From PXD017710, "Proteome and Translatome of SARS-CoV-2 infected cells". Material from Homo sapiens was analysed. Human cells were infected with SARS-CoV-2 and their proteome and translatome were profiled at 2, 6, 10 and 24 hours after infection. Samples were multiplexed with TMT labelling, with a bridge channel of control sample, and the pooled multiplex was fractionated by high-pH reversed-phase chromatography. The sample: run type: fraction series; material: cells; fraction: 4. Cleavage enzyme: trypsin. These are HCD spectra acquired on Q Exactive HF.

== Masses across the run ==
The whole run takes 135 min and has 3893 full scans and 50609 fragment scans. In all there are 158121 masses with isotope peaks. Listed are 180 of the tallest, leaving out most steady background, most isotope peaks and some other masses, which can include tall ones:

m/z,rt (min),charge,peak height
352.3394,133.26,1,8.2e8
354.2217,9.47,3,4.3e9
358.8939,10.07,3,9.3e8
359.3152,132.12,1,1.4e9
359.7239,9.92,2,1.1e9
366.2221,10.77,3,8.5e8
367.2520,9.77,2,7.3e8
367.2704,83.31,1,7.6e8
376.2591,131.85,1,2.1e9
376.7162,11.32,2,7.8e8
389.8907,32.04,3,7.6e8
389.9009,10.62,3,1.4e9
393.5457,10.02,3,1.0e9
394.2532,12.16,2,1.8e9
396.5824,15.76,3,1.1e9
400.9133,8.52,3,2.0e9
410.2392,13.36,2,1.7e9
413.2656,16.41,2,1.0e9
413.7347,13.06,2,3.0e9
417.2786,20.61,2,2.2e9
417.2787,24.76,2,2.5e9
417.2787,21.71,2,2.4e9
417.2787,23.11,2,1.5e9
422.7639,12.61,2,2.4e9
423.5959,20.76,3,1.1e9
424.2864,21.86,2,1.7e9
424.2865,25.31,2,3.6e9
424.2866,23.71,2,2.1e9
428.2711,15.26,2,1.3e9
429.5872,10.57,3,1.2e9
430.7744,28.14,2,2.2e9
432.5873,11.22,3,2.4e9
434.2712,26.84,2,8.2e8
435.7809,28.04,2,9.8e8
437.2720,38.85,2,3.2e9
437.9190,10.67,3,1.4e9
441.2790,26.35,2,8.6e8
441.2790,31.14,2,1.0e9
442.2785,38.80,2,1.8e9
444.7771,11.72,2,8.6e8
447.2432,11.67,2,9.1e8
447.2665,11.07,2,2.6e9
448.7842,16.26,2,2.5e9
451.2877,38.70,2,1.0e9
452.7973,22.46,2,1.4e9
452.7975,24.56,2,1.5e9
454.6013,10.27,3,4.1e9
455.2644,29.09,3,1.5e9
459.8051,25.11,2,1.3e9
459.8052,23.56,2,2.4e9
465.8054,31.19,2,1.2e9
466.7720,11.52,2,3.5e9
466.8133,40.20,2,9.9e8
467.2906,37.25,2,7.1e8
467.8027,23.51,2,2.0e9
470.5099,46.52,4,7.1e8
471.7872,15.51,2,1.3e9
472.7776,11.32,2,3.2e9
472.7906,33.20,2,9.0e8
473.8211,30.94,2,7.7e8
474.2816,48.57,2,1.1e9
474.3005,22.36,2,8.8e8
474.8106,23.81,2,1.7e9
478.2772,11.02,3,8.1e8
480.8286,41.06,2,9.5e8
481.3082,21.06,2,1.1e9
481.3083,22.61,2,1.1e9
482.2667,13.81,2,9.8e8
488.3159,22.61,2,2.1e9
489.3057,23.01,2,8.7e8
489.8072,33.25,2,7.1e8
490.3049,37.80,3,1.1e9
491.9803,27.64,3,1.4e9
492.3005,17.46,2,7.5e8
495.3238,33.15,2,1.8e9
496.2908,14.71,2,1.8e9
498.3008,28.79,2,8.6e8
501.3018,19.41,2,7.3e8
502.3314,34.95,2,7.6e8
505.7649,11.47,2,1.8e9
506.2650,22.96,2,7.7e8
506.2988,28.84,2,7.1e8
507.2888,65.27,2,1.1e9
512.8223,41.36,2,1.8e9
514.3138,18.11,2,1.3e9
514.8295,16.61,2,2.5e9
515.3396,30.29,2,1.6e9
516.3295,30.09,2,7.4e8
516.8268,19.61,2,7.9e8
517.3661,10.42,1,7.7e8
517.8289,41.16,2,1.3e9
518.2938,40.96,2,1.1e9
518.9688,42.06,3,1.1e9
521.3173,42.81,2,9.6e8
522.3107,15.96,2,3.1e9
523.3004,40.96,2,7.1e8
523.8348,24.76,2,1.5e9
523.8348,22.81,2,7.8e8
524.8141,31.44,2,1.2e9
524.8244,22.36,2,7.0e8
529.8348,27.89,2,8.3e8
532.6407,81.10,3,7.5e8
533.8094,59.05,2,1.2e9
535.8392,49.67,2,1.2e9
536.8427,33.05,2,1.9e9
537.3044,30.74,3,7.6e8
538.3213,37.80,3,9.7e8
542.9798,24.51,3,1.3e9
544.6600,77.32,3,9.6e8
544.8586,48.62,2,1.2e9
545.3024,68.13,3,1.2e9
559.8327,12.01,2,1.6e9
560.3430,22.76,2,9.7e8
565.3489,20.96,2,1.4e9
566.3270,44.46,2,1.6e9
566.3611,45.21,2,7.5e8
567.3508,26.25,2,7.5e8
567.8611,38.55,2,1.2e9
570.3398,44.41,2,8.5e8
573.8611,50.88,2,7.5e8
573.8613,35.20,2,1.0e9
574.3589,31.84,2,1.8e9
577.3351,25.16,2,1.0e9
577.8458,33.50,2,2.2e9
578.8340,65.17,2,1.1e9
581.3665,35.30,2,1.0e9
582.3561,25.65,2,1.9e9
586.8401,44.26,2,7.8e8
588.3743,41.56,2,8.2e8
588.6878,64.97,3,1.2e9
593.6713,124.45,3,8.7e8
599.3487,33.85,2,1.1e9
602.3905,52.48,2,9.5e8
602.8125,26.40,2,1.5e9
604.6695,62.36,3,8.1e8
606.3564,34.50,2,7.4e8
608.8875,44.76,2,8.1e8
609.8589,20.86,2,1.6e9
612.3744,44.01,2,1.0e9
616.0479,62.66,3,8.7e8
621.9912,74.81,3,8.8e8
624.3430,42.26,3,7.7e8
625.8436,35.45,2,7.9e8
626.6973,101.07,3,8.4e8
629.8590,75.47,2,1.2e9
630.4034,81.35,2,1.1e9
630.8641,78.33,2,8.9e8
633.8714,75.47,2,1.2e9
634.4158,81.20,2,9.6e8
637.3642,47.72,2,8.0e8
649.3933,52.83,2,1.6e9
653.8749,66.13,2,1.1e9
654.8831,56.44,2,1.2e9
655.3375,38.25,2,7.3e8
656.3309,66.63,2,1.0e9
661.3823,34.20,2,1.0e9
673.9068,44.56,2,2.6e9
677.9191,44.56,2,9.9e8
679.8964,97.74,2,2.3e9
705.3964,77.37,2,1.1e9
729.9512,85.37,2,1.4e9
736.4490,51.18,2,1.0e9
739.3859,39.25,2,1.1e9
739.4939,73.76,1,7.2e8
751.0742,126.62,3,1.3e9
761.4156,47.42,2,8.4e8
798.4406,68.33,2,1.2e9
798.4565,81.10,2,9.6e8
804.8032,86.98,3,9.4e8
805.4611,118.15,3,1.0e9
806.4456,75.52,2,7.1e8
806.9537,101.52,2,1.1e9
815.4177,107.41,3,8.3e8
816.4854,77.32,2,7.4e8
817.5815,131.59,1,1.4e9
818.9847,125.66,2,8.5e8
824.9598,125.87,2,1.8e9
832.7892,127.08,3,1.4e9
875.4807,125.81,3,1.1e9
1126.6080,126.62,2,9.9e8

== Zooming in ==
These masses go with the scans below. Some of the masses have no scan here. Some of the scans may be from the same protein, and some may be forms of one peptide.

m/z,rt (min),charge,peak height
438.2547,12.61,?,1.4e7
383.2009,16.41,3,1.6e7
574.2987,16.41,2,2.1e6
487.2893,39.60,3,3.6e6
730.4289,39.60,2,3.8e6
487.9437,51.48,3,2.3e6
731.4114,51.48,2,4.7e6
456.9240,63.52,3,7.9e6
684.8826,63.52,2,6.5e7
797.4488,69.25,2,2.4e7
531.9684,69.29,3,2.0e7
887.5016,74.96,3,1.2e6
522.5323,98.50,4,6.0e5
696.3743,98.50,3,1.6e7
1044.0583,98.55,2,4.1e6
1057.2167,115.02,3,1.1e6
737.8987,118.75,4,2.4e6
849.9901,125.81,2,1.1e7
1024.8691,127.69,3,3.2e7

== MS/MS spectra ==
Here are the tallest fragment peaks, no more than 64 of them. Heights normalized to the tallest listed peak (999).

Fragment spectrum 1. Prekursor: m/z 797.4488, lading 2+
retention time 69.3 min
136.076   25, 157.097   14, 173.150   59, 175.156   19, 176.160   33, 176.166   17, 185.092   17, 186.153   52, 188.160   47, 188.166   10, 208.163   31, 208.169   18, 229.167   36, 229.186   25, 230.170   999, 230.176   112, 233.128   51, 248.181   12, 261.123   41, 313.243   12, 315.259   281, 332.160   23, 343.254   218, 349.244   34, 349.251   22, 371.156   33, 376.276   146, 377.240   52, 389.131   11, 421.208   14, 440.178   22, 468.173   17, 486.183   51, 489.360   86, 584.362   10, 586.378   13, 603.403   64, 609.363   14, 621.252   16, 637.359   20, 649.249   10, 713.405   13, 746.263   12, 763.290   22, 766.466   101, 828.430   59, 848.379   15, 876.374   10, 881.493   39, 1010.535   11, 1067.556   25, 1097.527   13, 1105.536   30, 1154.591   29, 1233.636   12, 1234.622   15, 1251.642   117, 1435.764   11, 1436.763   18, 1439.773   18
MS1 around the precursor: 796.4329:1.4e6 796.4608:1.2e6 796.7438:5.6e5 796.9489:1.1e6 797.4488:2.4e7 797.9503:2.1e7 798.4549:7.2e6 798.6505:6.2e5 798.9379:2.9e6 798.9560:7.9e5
Proposed sequence: (+229.16)-LPSGEDYNLK(+229.16)
P(correct): 0.99
Alternative assignments: none found
From: Protein SGT1 homolog (SUGT1, Q9Y2Z0)
Assignments:
* 136.076 = Imm-Y
* 230.170 = cleaved tag
* 315.259 = a1
* 343.254 = b1
* 371.156 = PSGE internal
* 376.276 = y1
* 389.131 = SGED internal
* 486.183 = PSGED internal
* 489.360 = y2
* 584.362 = b4
* 586.378 = y3-NH3
* 603.403 = y3
* 649.249 = PSGEDY internal
* 713.405 = b5
* 766.466 = y4
* 828.430 = b6
* 881.493 = y5
* 1010.535 = y6
* 1067.556 = y7
* 1105.536 = b8
* 1154.591 = y8
* 1233.636 = y9-H2O
* 1234.622 = y9-NH3
* 1251.642 = y9

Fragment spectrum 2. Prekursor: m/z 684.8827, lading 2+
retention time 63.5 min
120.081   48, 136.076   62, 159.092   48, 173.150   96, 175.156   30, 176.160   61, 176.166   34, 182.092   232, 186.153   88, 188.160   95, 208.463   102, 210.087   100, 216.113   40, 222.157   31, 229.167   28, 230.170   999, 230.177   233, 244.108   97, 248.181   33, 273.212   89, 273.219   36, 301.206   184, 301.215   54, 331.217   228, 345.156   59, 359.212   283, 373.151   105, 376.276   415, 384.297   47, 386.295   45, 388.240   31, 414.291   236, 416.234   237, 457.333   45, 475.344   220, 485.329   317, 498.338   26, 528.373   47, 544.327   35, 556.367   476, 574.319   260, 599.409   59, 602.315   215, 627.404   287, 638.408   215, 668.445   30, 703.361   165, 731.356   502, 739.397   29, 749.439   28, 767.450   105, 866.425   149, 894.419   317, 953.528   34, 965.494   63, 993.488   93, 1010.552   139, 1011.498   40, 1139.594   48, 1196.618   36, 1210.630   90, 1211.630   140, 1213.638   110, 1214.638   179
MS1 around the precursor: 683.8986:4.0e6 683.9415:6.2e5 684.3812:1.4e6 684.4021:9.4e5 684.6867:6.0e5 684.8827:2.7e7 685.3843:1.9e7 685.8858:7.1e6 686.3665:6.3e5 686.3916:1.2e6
Proposed sequence: (+229.16)-EGWEYVK(+229.16)
P(correct): 0.99
Alternative assignments: none found
From: MICOS complex subunit MIC13 (MICOS13, Q5XKP0)
Assignments:
* 136.076 = Imm-Y
* 159.092 = Imm-W
* 230.170 = cleaved tag
* 331.217 = a1
* 359.212 = b1
* 373.151 = GWE internal
* 376.276 = y1
* 388.240 = a2
* 416.234 = b2
* 457.333 = y2-H2O
* 475.344 = y2
* 574.319 = a3
* 602.315 = b3
* 638.408 = y3
* 703.361 = a4
* 731.356 = b4
* 749.439 = y4-H2O
* 767.450 = y4
* 866.425 = a5
* 894.419 = b5
* 953.528 = y5
* 965.494 = a6
* 993.488 = b6
* 1010.552 = y6

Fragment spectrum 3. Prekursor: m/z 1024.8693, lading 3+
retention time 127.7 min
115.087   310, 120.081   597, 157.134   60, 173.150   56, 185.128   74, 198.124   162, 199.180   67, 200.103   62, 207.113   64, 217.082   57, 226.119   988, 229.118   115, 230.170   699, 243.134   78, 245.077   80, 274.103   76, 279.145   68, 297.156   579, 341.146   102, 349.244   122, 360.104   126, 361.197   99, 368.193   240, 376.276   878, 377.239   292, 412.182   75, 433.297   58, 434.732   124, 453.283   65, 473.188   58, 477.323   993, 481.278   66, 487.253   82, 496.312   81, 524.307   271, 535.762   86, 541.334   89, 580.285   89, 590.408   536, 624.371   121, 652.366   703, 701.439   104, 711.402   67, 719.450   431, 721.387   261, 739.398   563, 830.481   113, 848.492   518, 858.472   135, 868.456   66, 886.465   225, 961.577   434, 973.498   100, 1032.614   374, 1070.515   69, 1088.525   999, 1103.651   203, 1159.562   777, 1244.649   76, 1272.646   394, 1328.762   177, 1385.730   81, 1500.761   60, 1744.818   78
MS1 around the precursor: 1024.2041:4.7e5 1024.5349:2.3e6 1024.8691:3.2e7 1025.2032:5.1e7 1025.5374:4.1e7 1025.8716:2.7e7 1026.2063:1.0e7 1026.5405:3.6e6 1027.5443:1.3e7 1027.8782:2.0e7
Proposed sequence: (+229.16)-FFQSFSDALIDEDPQAALEELTK(+229.16)
P(correct): 0.99
Alternative assignments: none found
From: Protein SGT1 homolog (SUGT1, Q9Y2Z0)
Assignments:
* 120.081 = Imm-F
* 157.134 = AL-CO internal
* 185.128 = AL internal
* 198.124 = PQ-CO internal
* 200.103 = QA internal
* 217.082 = DE-CO internal
* 226.119 = PQ internal
* 229.118 = ID internal
* 230.170 = cleaved tag
* 243.134 = LE internal
* 245.077 = DE internal
* 274.103 = SDA internal
* 297.156 = PQA internal
* 341.146 = DPQ internal
* 349.244 = a1
* 360.104 = DED internal
* 368.193 = PQAA internal
* 376.276 = y1
* 377.239 = b1
* 412.182 = DPQA internal
* 473.188 = IDED internal
* 477.323 = y2
* 481.278 = PQAAL internal
* 496.312 = a2
* 524.307 = b2
* 590.408 = y3
* 624.371 = a3
* 652.366 = b3
* 701.439 = y4-H2O
* 711.402 = a4
* 719.450 = y4
* 721.387 = b4-H2O
* 739.398 = b4
* 830.481 = y5-H2O
* 848.492 = y5
* 858.472 = a5
* 868.456 = b5-H2O
* 886.465 = b5
* 961.577 = y6
* 973.498 = b6
* 1032.614 = y7
* 1070.515 = b7-H2O
* 1088.525 = b7
* 1103.651 = y8
* 1159.562 = b8
* 1244.649 = a9
* 1272.646 = b9
* 1328.762 = y10
* 1385.730 = b10
* 1500.761 = b11
* 1744.818 = b13

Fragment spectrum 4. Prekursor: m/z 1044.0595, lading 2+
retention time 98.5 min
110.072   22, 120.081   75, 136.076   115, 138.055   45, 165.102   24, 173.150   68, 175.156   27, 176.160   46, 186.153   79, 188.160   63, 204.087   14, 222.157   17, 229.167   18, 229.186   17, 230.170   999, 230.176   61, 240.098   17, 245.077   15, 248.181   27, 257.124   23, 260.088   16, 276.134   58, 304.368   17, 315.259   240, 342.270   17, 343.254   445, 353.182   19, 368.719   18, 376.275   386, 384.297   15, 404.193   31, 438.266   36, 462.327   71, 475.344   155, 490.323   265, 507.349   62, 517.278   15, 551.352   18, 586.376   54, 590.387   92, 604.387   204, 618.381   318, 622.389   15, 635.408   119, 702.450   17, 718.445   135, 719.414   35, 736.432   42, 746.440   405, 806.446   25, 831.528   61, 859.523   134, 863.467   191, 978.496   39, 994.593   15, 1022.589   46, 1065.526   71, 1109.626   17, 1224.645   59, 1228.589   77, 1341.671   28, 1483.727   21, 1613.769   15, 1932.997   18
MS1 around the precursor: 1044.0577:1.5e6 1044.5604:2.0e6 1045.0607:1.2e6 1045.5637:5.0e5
Proposed sequence: (+229.16)-LFQQIYSDGSDEVK(+229.16)
P(correct): 0.99
Alternative assignments: none found
From: Protein SGT1 homolog (SUGT1, Q9Y2Z0)
Assignments:
* 120.081 = Imm-F
* 136.076 = Imm-Y
* 230.170 = cleaved tag
* 245.077 = DE internal
* 257.124 = QQ internal
* 260.088 = SDG internal
* 276.134 = FQ internal
* 315.259 = a1
* 343.254 = b1
* 376.275 = y1
* 404.193 = FQQ internal
* 462.327 = a2
* 475.344 = y2
* 490.323 = b2
* 517.278 = FQQI internal
* 586.376 = y3-H2O
* 590.387 = a3
* 604.387 = y3
* 618.381 = b3
* 718.445 = a4
* 719.414 = y4
* 746.440 = b4
* 806.446 = y5
* 831.528 = a5
* 859.523 = b5
* 863.467 = y6
* 978.496 = y7
* 994.593 = a6
* 1022.589 = b6
* 1065.526 = y8
* 1109.626 = b7
* 1224.645 = b8
* 1228.589 = y9
* 1341.671 = y10
* 1483.727 = b11

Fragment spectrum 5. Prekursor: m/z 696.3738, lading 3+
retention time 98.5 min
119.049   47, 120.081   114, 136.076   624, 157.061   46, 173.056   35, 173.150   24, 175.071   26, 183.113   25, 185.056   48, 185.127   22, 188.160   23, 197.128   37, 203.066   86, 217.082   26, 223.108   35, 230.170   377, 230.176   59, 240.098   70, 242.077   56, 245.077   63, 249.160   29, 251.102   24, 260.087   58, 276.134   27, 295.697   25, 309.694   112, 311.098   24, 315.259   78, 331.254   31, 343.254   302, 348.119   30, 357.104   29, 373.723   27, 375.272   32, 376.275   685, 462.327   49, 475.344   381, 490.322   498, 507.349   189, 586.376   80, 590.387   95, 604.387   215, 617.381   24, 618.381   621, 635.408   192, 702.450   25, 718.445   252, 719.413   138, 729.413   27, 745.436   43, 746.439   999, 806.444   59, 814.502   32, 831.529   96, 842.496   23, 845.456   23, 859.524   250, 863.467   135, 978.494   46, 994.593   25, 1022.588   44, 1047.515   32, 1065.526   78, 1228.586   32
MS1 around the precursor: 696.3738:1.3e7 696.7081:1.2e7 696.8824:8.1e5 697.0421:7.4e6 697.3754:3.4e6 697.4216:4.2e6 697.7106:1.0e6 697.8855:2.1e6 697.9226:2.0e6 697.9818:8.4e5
Same neutral mass as scan 4, at another charge and at about the same time. The peaks in common include that scan's y2, y3, y4, y5, y6, y7, y8 and y9.
Proposed sequence: (+229.16)-LFQQIYSDGSDEVK(+229.16)
P(correct): 0.99
Alternative assignments: none found
From: Protein SGT1 homolog (SUGT1, Q9Y2Z0)
Assignments:
* 120.081 = Imm-F
* 136.076 = Imm-Y
* 173.056 = DG internal
* 175.071 = SD-CO internal
* 185.056 = SD-H2O internal
* 203.066 = SD internal
* 217.082 = DE-CO internal
* 223.108 = YS-CO internal
* 230.170 = cleaved tag
* 242.077 = SDG-H2O internal
* 245.077 = DE internal
* 251.102 = YS internal
* 260.087 = SDG internal
* 276.134 = FQ internal
* 315.259 = a1
* 343.254 = b1
* 376.275 = y1
* 462.327 = a2
* 475.344 = y2
* 490.322 = b2
* 586.376 = y3-H2O
* 590.387 = a3
* 604.387 = y3
* 618.381 = b3
* 718.445 = a4
* 719.413 = y4
* 729.413 = b4-NH3
* 746.439 = b4
* 806.444 = y5
* 831.529 = a5
* 842.496 = b5-NH3
* 845.456 = y6-H2O
* 859.524 = b5
* 863.467 = y6
* 978.494 = y7
* 994.593 = a6
* 1022.588 = b6
* 1047.515 = y8-H2O
* 1065.526 = y8
* 1228.586 = y9

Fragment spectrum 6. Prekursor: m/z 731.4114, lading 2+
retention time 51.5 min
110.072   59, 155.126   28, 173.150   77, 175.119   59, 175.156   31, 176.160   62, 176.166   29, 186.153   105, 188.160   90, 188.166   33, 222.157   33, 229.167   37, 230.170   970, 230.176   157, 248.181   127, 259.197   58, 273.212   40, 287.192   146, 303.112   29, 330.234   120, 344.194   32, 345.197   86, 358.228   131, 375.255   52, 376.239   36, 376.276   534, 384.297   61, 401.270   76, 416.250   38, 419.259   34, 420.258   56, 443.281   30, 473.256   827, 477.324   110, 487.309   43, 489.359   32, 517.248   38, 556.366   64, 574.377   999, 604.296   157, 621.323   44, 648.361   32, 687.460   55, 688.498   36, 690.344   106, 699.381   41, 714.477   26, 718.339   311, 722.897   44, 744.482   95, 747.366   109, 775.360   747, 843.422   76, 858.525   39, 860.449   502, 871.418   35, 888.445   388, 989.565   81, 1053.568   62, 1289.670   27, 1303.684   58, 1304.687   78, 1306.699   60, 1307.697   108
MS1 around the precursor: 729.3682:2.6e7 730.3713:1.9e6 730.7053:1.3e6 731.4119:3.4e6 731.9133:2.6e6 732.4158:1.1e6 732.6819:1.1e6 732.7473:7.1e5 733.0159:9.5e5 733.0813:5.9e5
Proposed sequence: (+229.16)-GADMNGLPTK(+229.16)
P(correct): 0.99
Alternative assignments: none found
From: UPF0729 protein C18orf32 (C18orf32, Q8TCD1)
Assignments:
* 230.170 = cleaved tag
* 259.197 = a1
* 287.192 = b1
* 303.112 = MNG internal
* 330.234 = a2
* 358.228 = b2
* 376.276 = y1
* 473.256 = b3
* 477.324 = y2
* 556.366 = y3-H2O
* 574.377 = y3
* 604.296 = b4
* 687.460 = y4
* 690.344 = a5
* 718.339 = b5
* 722.897 = p-NH3 2+
* 744.482 = y5
* 747.366 = a6
* 775.360 = b6
* 858.525 = y6
* 860.449 = a7
* 871.418 = b7-NH3
* 888.445 = b7
* 989.565 = y7

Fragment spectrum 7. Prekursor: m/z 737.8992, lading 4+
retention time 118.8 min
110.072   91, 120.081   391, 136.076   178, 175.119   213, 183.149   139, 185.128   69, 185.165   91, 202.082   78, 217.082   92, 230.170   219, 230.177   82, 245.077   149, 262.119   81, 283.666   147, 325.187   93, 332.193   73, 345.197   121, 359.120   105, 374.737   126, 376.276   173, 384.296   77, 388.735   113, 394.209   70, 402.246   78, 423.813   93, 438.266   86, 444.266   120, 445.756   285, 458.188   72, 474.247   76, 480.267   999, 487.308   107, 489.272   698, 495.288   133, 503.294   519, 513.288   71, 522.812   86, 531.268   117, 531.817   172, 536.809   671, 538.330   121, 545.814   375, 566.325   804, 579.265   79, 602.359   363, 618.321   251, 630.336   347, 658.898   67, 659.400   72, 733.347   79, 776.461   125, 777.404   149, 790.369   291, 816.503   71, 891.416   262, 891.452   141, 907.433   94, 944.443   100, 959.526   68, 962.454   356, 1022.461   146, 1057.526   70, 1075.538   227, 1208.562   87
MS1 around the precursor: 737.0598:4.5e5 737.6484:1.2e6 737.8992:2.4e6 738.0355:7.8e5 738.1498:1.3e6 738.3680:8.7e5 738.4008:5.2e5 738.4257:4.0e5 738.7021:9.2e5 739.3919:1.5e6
Proposed sequence: (+229.16)-DVLPGTC(+57.02)VWSIASELIEK(+229.16)RC(+57.02)R at M+1
P(correct): 0.55
Alternative assignments: none found
From: Myeloid differentiation primary response protein MyD88 (MYD88, Q99836), if the peptide is right
Assignments:
* 175.119 = y1
* 230.170 = cleaved tag
* 345.197 = b1
* 444.266 = b2
* 480.267 = y5-H2O 2+
* 489.272 = y5 2+
* 536.809 = y6-H2O 2+
* 545.814 = y6 2+
* 602.359 = y7 2+
* 959.526 = y5-H2O

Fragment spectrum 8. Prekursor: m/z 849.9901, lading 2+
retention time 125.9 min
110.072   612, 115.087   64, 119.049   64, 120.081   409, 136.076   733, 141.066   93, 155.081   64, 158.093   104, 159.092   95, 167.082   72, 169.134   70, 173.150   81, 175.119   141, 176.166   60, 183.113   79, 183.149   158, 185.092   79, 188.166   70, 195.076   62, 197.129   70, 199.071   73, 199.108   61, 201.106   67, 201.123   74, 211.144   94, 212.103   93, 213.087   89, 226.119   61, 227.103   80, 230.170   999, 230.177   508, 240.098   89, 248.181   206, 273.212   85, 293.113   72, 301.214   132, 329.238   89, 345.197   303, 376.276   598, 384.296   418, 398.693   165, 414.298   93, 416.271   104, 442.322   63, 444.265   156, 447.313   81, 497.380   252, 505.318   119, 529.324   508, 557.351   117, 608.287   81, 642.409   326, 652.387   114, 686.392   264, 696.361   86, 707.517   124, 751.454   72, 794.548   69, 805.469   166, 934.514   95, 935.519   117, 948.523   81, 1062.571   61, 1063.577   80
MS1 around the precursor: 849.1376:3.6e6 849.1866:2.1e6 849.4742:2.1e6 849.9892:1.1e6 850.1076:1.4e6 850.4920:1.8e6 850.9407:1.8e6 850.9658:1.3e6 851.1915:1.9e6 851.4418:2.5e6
Proposed sequence: (+229.16)-DVLEYVVFEK(+229.16)
P(correct): 0.99
Alternative assignments: none found
From: Large ribosomal subunit protein mL45 (MRPL45, Q9BRJ2)
Assignments:
* 120.081 = Imm-F
* 136.076 = Imm-Y
* 230.170 = cleaved tag
* 345.197 = b1
* 376.276 = y1
* 416.271 = a2
* 444.265 = b2
* 505.318 = y2
* 557.351 = b3
* 652.387 = y3
* 686.392 = b4
* 751.454 = y4
* 948.523 = b6

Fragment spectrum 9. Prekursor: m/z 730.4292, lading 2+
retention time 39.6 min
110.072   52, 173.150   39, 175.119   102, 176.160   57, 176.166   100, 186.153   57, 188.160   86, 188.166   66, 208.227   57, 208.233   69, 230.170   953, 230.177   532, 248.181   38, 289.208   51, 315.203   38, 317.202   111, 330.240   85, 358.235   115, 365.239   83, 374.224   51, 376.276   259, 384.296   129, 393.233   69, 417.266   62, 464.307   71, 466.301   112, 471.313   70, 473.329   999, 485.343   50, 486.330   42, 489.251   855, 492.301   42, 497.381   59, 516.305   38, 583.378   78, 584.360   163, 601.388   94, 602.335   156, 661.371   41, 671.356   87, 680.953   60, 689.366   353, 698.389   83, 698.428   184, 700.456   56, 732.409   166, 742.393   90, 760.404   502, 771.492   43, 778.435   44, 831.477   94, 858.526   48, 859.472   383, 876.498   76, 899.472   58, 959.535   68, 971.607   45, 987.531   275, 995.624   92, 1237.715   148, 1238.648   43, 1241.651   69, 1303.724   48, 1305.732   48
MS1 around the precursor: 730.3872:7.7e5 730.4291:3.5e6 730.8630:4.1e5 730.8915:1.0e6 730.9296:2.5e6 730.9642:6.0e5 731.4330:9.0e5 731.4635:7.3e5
Proposed sequence: (+229.16)-SGDISAVQPK(+229.16)
P(correct): 0.99
Alternative assignments: none found
From: O-phosphoseryl-tRNA(Sec) selenium transferase (SEPSECS, Q9HD40)
Assignments:
* 230.170 = cleaved tag
* 289.208 = a1
* 317.202 = b1
* 374.224 = b2
* 376.276 = y1
* 473.329 = y2
* 489.251 = b3
* 583.378 = y3-H2O
* 584.360 = y3-NH3
* 601.388 = y3
* 602.335 = b4
* 661.371 = a5
* 671.356 = b5-H2O
* 689.366 = b5
* 700.456 = y4
* 732.409 = a6
* 742.393 = b6-H2O
* 760.404 = b6
* 771.492 = y5
* 831.477 = a7
* 858.526 = y6
* 859.472 = b7
* 959.535 = a8
* 971.607 = y7
* 987.531 = b8

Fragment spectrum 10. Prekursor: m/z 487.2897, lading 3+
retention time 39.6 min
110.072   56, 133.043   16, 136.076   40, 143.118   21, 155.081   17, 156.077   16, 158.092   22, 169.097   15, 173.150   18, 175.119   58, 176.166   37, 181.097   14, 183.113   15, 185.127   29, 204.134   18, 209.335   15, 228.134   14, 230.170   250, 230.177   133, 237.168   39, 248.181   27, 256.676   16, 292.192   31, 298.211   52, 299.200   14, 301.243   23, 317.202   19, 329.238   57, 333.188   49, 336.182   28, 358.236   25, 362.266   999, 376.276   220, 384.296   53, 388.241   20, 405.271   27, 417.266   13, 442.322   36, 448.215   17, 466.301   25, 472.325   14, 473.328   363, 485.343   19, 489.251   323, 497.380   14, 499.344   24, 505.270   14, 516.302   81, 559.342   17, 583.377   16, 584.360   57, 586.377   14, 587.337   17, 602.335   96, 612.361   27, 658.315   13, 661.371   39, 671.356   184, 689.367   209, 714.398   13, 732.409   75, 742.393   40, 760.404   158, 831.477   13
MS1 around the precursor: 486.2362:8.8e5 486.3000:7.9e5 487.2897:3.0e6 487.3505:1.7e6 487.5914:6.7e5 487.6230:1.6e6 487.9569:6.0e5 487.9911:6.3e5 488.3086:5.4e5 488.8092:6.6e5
Same neutral mass as scan 9, in a different charge state and at about the same time. Recurring here: that scan's b1, b3, b4, b5, b6, y1 and y2.
Proposed sequence: (+229.16)-SGDISAVQPK(+229.16)
P(correct): 0.99
Alternative assignments: none found
From: O-phosphoseryl-tRNA(Sec) selenium transferase (SEPSECS, Q9HD40)
Assignments:
* 230.170 = cleaved tag
* 237.168 = y2 2+
* 317.202 = b1
* 376.276 = y1
* 473.328 = y2
* 489.251 = b3
* 583.377 = y3-H2O
* 584.360 = y3-NH3
* 602.335 = b4
* 661.371 = a5
* 671.356 = b5-H2O
* 689.367 = b5
* 732.409 = a6
* 742.393 = b6-H2O
* 760.404 = b6

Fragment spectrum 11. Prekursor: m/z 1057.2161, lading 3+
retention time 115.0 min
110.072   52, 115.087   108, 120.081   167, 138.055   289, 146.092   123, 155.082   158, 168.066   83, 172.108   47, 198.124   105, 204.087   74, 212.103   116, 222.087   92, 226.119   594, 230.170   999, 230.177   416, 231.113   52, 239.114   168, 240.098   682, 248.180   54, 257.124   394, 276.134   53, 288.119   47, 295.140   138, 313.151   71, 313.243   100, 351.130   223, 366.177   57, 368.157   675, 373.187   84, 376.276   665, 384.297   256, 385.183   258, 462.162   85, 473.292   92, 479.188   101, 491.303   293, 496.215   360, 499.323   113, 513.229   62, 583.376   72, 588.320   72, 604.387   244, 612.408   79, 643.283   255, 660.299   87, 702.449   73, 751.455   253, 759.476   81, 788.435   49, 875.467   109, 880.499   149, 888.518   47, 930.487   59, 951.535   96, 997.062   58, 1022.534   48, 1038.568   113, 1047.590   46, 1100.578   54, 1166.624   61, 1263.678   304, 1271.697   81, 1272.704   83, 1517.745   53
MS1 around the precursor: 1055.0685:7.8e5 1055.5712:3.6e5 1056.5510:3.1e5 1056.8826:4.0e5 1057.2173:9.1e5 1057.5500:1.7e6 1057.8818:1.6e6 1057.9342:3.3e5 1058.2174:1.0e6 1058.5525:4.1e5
Proposed sequence: QQQQFSSLDDK(+229.16)PQFPGASAEFIDK(+229.16)
P(correct): 0.99
Alternative assignments: none found
From: 2-oxoisovalerate dehydrogenase subunit alpha, mitochondrial (BCKDHA, P12694)
Assignments:
* 120.081 = Imm-F
* 155.082 = PG internal
* 198.124 = PQ-CO internal
* 226.119 = PQ internal
* 230.170 = cleaved tag
* 239.114 = b2-H2O
* 240.098 = b2-NH3
* 257.124 = b2
* 276.134 = QF internal
* 288.119 = SAE internal
* 313.151 = PGAS internal
* 368.157 = b3-NH3
* 373.187 = PQF internal
* 376.276 = y1
* 385.183 = b3
* 473.292 = y2-H2O
* 491.303 = y2
* 496.215 = b4-NH3
* 513.229 = PGASAE internal
* 583.376 = K(+229.16)PQ internal
* 588.320 = DDK(+229.16) internal
* 604.387 = y3
* 643.283 = b5-NH3
* 751.455 = y4
* 880.499 = y5
* 951.535 = y6
* 997.062 = y14 2+
* 1038.568 = y7
* 1166.624 = y9
* 1263.678 = y10
* 1517.745 = b11-NH3

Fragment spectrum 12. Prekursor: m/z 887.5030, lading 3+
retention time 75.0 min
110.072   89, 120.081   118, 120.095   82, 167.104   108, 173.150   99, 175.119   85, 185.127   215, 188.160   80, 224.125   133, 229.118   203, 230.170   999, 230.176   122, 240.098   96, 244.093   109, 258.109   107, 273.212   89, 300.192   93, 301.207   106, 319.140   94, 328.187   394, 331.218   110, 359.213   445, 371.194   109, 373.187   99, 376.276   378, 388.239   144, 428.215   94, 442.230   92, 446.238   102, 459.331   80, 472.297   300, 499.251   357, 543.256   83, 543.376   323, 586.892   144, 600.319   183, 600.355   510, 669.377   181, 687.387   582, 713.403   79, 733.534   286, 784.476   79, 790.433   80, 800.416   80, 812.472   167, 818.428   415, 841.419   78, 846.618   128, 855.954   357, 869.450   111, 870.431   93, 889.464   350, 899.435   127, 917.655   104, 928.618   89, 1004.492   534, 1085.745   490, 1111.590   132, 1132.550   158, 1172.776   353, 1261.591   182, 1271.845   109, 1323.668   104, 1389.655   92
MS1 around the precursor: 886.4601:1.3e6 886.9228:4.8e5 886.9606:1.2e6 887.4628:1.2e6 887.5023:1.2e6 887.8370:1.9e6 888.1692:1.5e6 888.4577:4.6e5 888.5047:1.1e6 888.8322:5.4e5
Proposed sequence: (+229.16)-ELQSMADQEQVSPAAIK(+229.16)K(+229.16)
P(correct): 0.99
Alternative assignments: none found
From: Pyrroline-5-carboxylate reductase 1, mitochondrial (PYCR1, P32322)
Assignments:
* 185.127 = AI internal
* 230.170 = cleaved tag
* 240.098 = QE-H2O internal
* 244.093 = DQ internal
* 258.109 = QE internal
* 331.218 = a1
* 359.213 = b1
* 376.276 = y1
* 459.331 = y4 2+
* 472.297 = b2
* 543.376 = y6 2+
* 586.892 = y7 2+
* 600.355 = b3
* 669.377 = b4-H2O
* 687.387 = b4
* 733.534 = y2
* 790.433 = a5
* 800.416 = b5-H2O
* 818.428 = b5
* 846.618 = y3
* 889.464 = b6
* 917.655 = y4
* 1004.492 = b7
* 1085.745 = y6
* 1132.550 = b8
* 1172.776 = y7
* 1261.591 = b9
* 1271.845 = y8
* 1389.655 = b10

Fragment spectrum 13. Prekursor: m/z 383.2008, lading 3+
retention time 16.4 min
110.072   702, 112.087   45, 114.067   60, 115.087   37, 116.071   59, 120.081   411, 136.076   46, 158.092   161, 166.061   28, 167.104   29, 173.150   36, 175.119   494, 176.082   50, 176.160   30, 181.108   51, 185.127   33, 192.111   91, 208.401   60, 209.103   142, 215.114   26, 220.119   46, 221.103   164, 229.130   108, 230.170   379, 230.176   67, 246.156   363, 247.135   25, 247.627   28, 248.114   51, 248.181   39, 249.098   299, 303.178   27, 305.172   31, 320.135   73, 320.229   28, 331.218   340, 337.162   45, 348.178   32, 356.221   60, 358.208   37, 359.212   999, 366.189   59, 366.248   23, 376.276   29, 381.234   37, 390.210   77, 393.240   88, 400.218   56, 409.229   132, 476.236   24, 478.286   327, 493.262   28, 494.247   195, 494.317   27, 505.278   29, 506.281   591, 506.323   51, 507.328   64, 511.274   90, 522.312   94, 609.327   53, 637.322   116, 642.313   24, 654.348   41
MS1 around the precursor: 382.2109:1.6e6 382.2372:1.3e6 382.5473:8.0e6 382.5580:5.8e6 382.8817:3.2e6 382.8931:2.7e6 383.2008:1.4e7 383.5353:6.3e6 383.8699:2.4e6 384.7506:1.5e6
Proposed sequence: (+229.16)-EFMQHAR
P(correct): 0.99
Alternative assignments: none found
From: Large ribosomal subunit protein mL45 (MRPL45, Q9BRJ2)
Assignments:
* 110.072 = Imm-H
* 112.087 = Imm-R-NH3
* 120.081 = Imm-F
* 158.092 = y1-NH3
* 175.119 = y1
* 181.108 = HA-CO internal
* 192.111 = y3 2+
* 209.103 = HA internal
* 229.130 = y2-NH3
* 230.170 = cleaved tag
* 246.156 = y2
* 247.627 = y4-NH3 2+
* 331.218 = a1
* 337.162 = QHA internal
* 359.212 = b1
* 366.189 = y3-NH3
* 478.286 = a2
* 493.262 = y4-H2O
* 494.247 = y4-NH3
* 506.281 = b2
* 511.274 = y4
* 609.327 = a3
* 637.322 = b3
* 642.313 = y5

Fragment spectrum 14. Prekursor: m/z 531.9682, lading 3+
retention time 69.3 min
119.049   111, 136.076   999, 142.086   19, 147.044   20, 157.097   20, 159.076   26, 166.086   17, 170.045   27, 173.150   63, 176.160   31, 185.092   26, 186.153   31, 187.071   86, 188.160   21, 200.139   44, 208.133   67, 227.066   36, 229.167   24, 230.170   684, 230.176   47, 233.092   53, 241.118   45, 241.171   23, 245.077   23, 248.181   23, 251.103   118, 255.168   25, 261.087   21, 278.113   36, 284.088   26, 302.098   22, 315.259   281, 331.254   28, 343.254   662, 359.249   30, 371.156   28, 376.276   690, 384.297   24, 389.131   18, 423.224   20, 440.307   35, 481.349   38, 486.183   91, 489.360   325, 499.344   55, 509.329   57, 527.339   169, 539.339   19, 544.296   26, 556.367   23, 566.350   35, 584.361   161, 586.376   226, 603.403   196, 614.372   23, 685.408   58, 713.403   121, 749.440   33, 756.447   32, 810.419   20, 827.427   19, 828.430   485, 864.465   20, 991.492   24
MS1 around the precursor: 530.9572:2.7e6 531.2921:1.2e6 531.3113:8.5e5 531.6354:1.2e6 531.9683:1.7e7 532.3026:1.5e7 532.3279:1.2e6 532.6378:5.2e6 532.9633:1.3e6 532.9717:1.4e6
The same neutral mass as scan 1, in a different charge state and at about the same time. Recurring here: scan 1's b1, b4, b5, b6, y1, y2 and y3.
Proposed sequence: (+229.16)-LPSGEDYNLK(+229.16)
P(correct): 0.99
Alternative assignments: none found
From: Protein SGT1 homolog (SUGT1, Q9Y2Z0)
Assignments:
* 136.076 = Imm-Y
* 157.097 = PS-CO internal
* 159.076 = GE-CO internal
* 185.092 = PS internal
* 187.071 = GE internal
* 227.066 = ED-H2O internal
* 230.170 = cleaved tag
* 245.077 = ED internal
* 278.113 = YN internal
* 284.088 = GED-H2O internal
* 302.098 = GED internal
* 315.259 = a1
* 343.254 = b1
* 359.249 = y1-NH3
* 371.156 = PSGE internal
* 376.276 = y1
* 389.131 = SGED internal
* 440.307 = b2
* 486.183 = PSGED internal
* 489.360 = y2
* 499.344 = a3
* 509.329 = b3-H2O
* 527.339 = b3
* 556.367 = a4
* 566.350 = b4-H2O
* 584.361 = b4
* 586.376 = y3-NH3
* 603.403 = y3
* 685.408 = a5
* 713.403 = b5
* 749.440 = y4-NH3
* 810.419 = b6-H2O
* 828.430 = b6
* 864.465 = y5-NH3
* 991.492 = b7

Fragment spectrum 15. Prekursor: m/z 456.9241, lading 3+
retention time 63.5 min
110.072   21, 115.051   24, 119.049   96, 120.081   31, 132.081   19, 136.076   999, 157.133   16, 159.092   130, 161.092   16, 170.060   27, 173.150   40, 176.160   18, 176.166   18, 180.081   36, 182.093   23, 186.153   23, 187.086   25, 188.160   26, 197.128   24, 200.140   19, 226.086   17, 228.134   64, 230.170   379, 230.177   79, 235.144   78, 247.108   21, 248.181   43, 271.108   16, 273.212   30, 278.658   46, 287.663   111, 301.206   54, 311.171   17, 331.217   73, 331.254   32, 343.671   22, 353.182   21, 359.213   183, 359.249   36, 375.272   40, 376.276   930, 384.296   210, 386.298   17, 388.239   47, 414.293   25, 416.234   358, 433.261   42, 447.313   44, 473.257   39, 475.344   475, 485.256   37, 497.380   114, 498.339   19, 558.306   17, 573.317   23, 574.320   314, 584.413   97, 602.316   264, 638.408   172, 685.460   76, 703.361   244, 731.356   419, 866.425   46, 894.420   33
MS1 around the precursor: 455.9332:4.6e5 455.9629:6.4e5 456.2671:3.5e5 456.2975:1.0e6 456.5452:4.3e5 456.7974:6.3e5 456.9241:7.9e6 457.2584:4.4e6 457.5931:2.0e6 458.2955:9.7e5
Same neutral mass as scan 2, at another charge and at about the same time. The peaks in common include that scan's b1, b2, b3, b4, b5, y1, y2 and y3.
Proposed sequence: (+229.16)-EGWEYVK(+229.16)
P(correct): 0.99
Alternative assignments: none found
From: MICOS complex subunit MIC13 (MICOS13, Q5XKP0)
Assignments:
* 136.076 = Imm-Y
* 159.092 = Imm-W
* 230.170 = cleaved tag
* 331.217 = a1
* 359.213 = b1
* 359.249 = y1-NH3
* 376.276 = y1
* 388.239 = a2
* 416.234 = b2
* 475.344 = y2
* 574.320 = a3
* 602.316 = b3
* 638.408 = y3
* 703.361 = a4
* 731.356 = b4
* 866.425 = a5
* 894.420 = b5

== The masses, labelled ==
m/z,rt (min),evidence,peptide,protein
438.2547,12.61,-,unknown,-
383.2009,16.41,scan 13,(+229.16)-EFMQHAR,MRPL45
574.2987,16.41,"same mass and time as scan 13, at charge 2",(+229.16)-EFMQHAR,MRPL45
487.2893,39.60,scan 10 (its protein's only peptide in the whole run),(+229.16)-SGDISAVQPK(+229.16),SEPSECS (rests on one peptide)
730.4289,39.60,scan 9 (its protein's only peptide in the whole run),(+229.16)-SGDISAVQPK(+229.16),SEPSECS (rests on one peptide)
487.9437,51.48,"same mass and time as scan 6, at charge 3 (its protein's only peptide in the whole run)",(+229.16)-GADMNGLPTK(+229.16),C18orf32 (rests on one peptide)
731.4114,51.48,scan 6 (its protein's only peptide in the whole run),(+229.16)-GADMNGLPTK(+229.16),C18orf32 (rests on one peptide)
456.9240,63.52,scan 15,(+229.16)-EGWEYVK(+229.16),MICOS13
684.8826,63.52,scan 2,(+229.16)-EGWEYVK(+229.16),MICOS13
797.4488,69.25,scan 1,(+229.16)-LPSGEDYNLK(+229.16),SUGT1
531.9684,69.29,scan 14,(+229.16)-LPSGEDYNLK(+229.16),SUGT1
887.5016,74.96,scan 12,(+229.16)-ELQSMADQEQVSPAAIK(+229.16)K(+229.16),PYCR1
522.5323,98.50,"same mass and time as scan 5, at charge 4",(+229.16)-LFQQIYSDGSDEVK(+229.16),SUGT1
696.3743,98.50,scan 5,(+229.16)-LFQQIYSDGSDEVK(+229.16),SUGT1
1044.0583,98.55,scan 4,(+229.16)-LFQQIYSDGSDEVK(+229.16),SUGT1
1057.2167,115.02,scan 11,QQQQFSSLDDK(+229.16)PQFPGASAEFIDK(+229.16),BCKDHA
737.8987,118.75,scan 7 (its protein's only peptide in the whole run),(+229.16)-DVLPGTC(+57.02)VWSIASELIEK(+229.16)RC(+57.02)R at M+1 (uncertain),"MYD88, if the peptide is right (rests on one peptide)"
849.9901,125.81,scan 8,(+229.16)-DVLEYVVFEK(+229.16),MRPL45
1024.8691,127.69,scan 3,(+229.16)-FFQSFSDALIDEDPQAALEELTK(+229.16),SUGT1

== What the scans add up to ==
- Scans 1, 3, 4, 5 and 14: 3 peptides of Protein SGT1 homolog (SUGT1, Q9Y2Z0). These scans cover residues 14-36, 212-221 and 312-325 of its 365 residues.
- Scans 8 and 13: 2 peptides of Large ribosomal subunit protein mL45 (MRPL45, Q9BRJ2). These scans cover residues 55-61 and 241-250 of its 306 residues.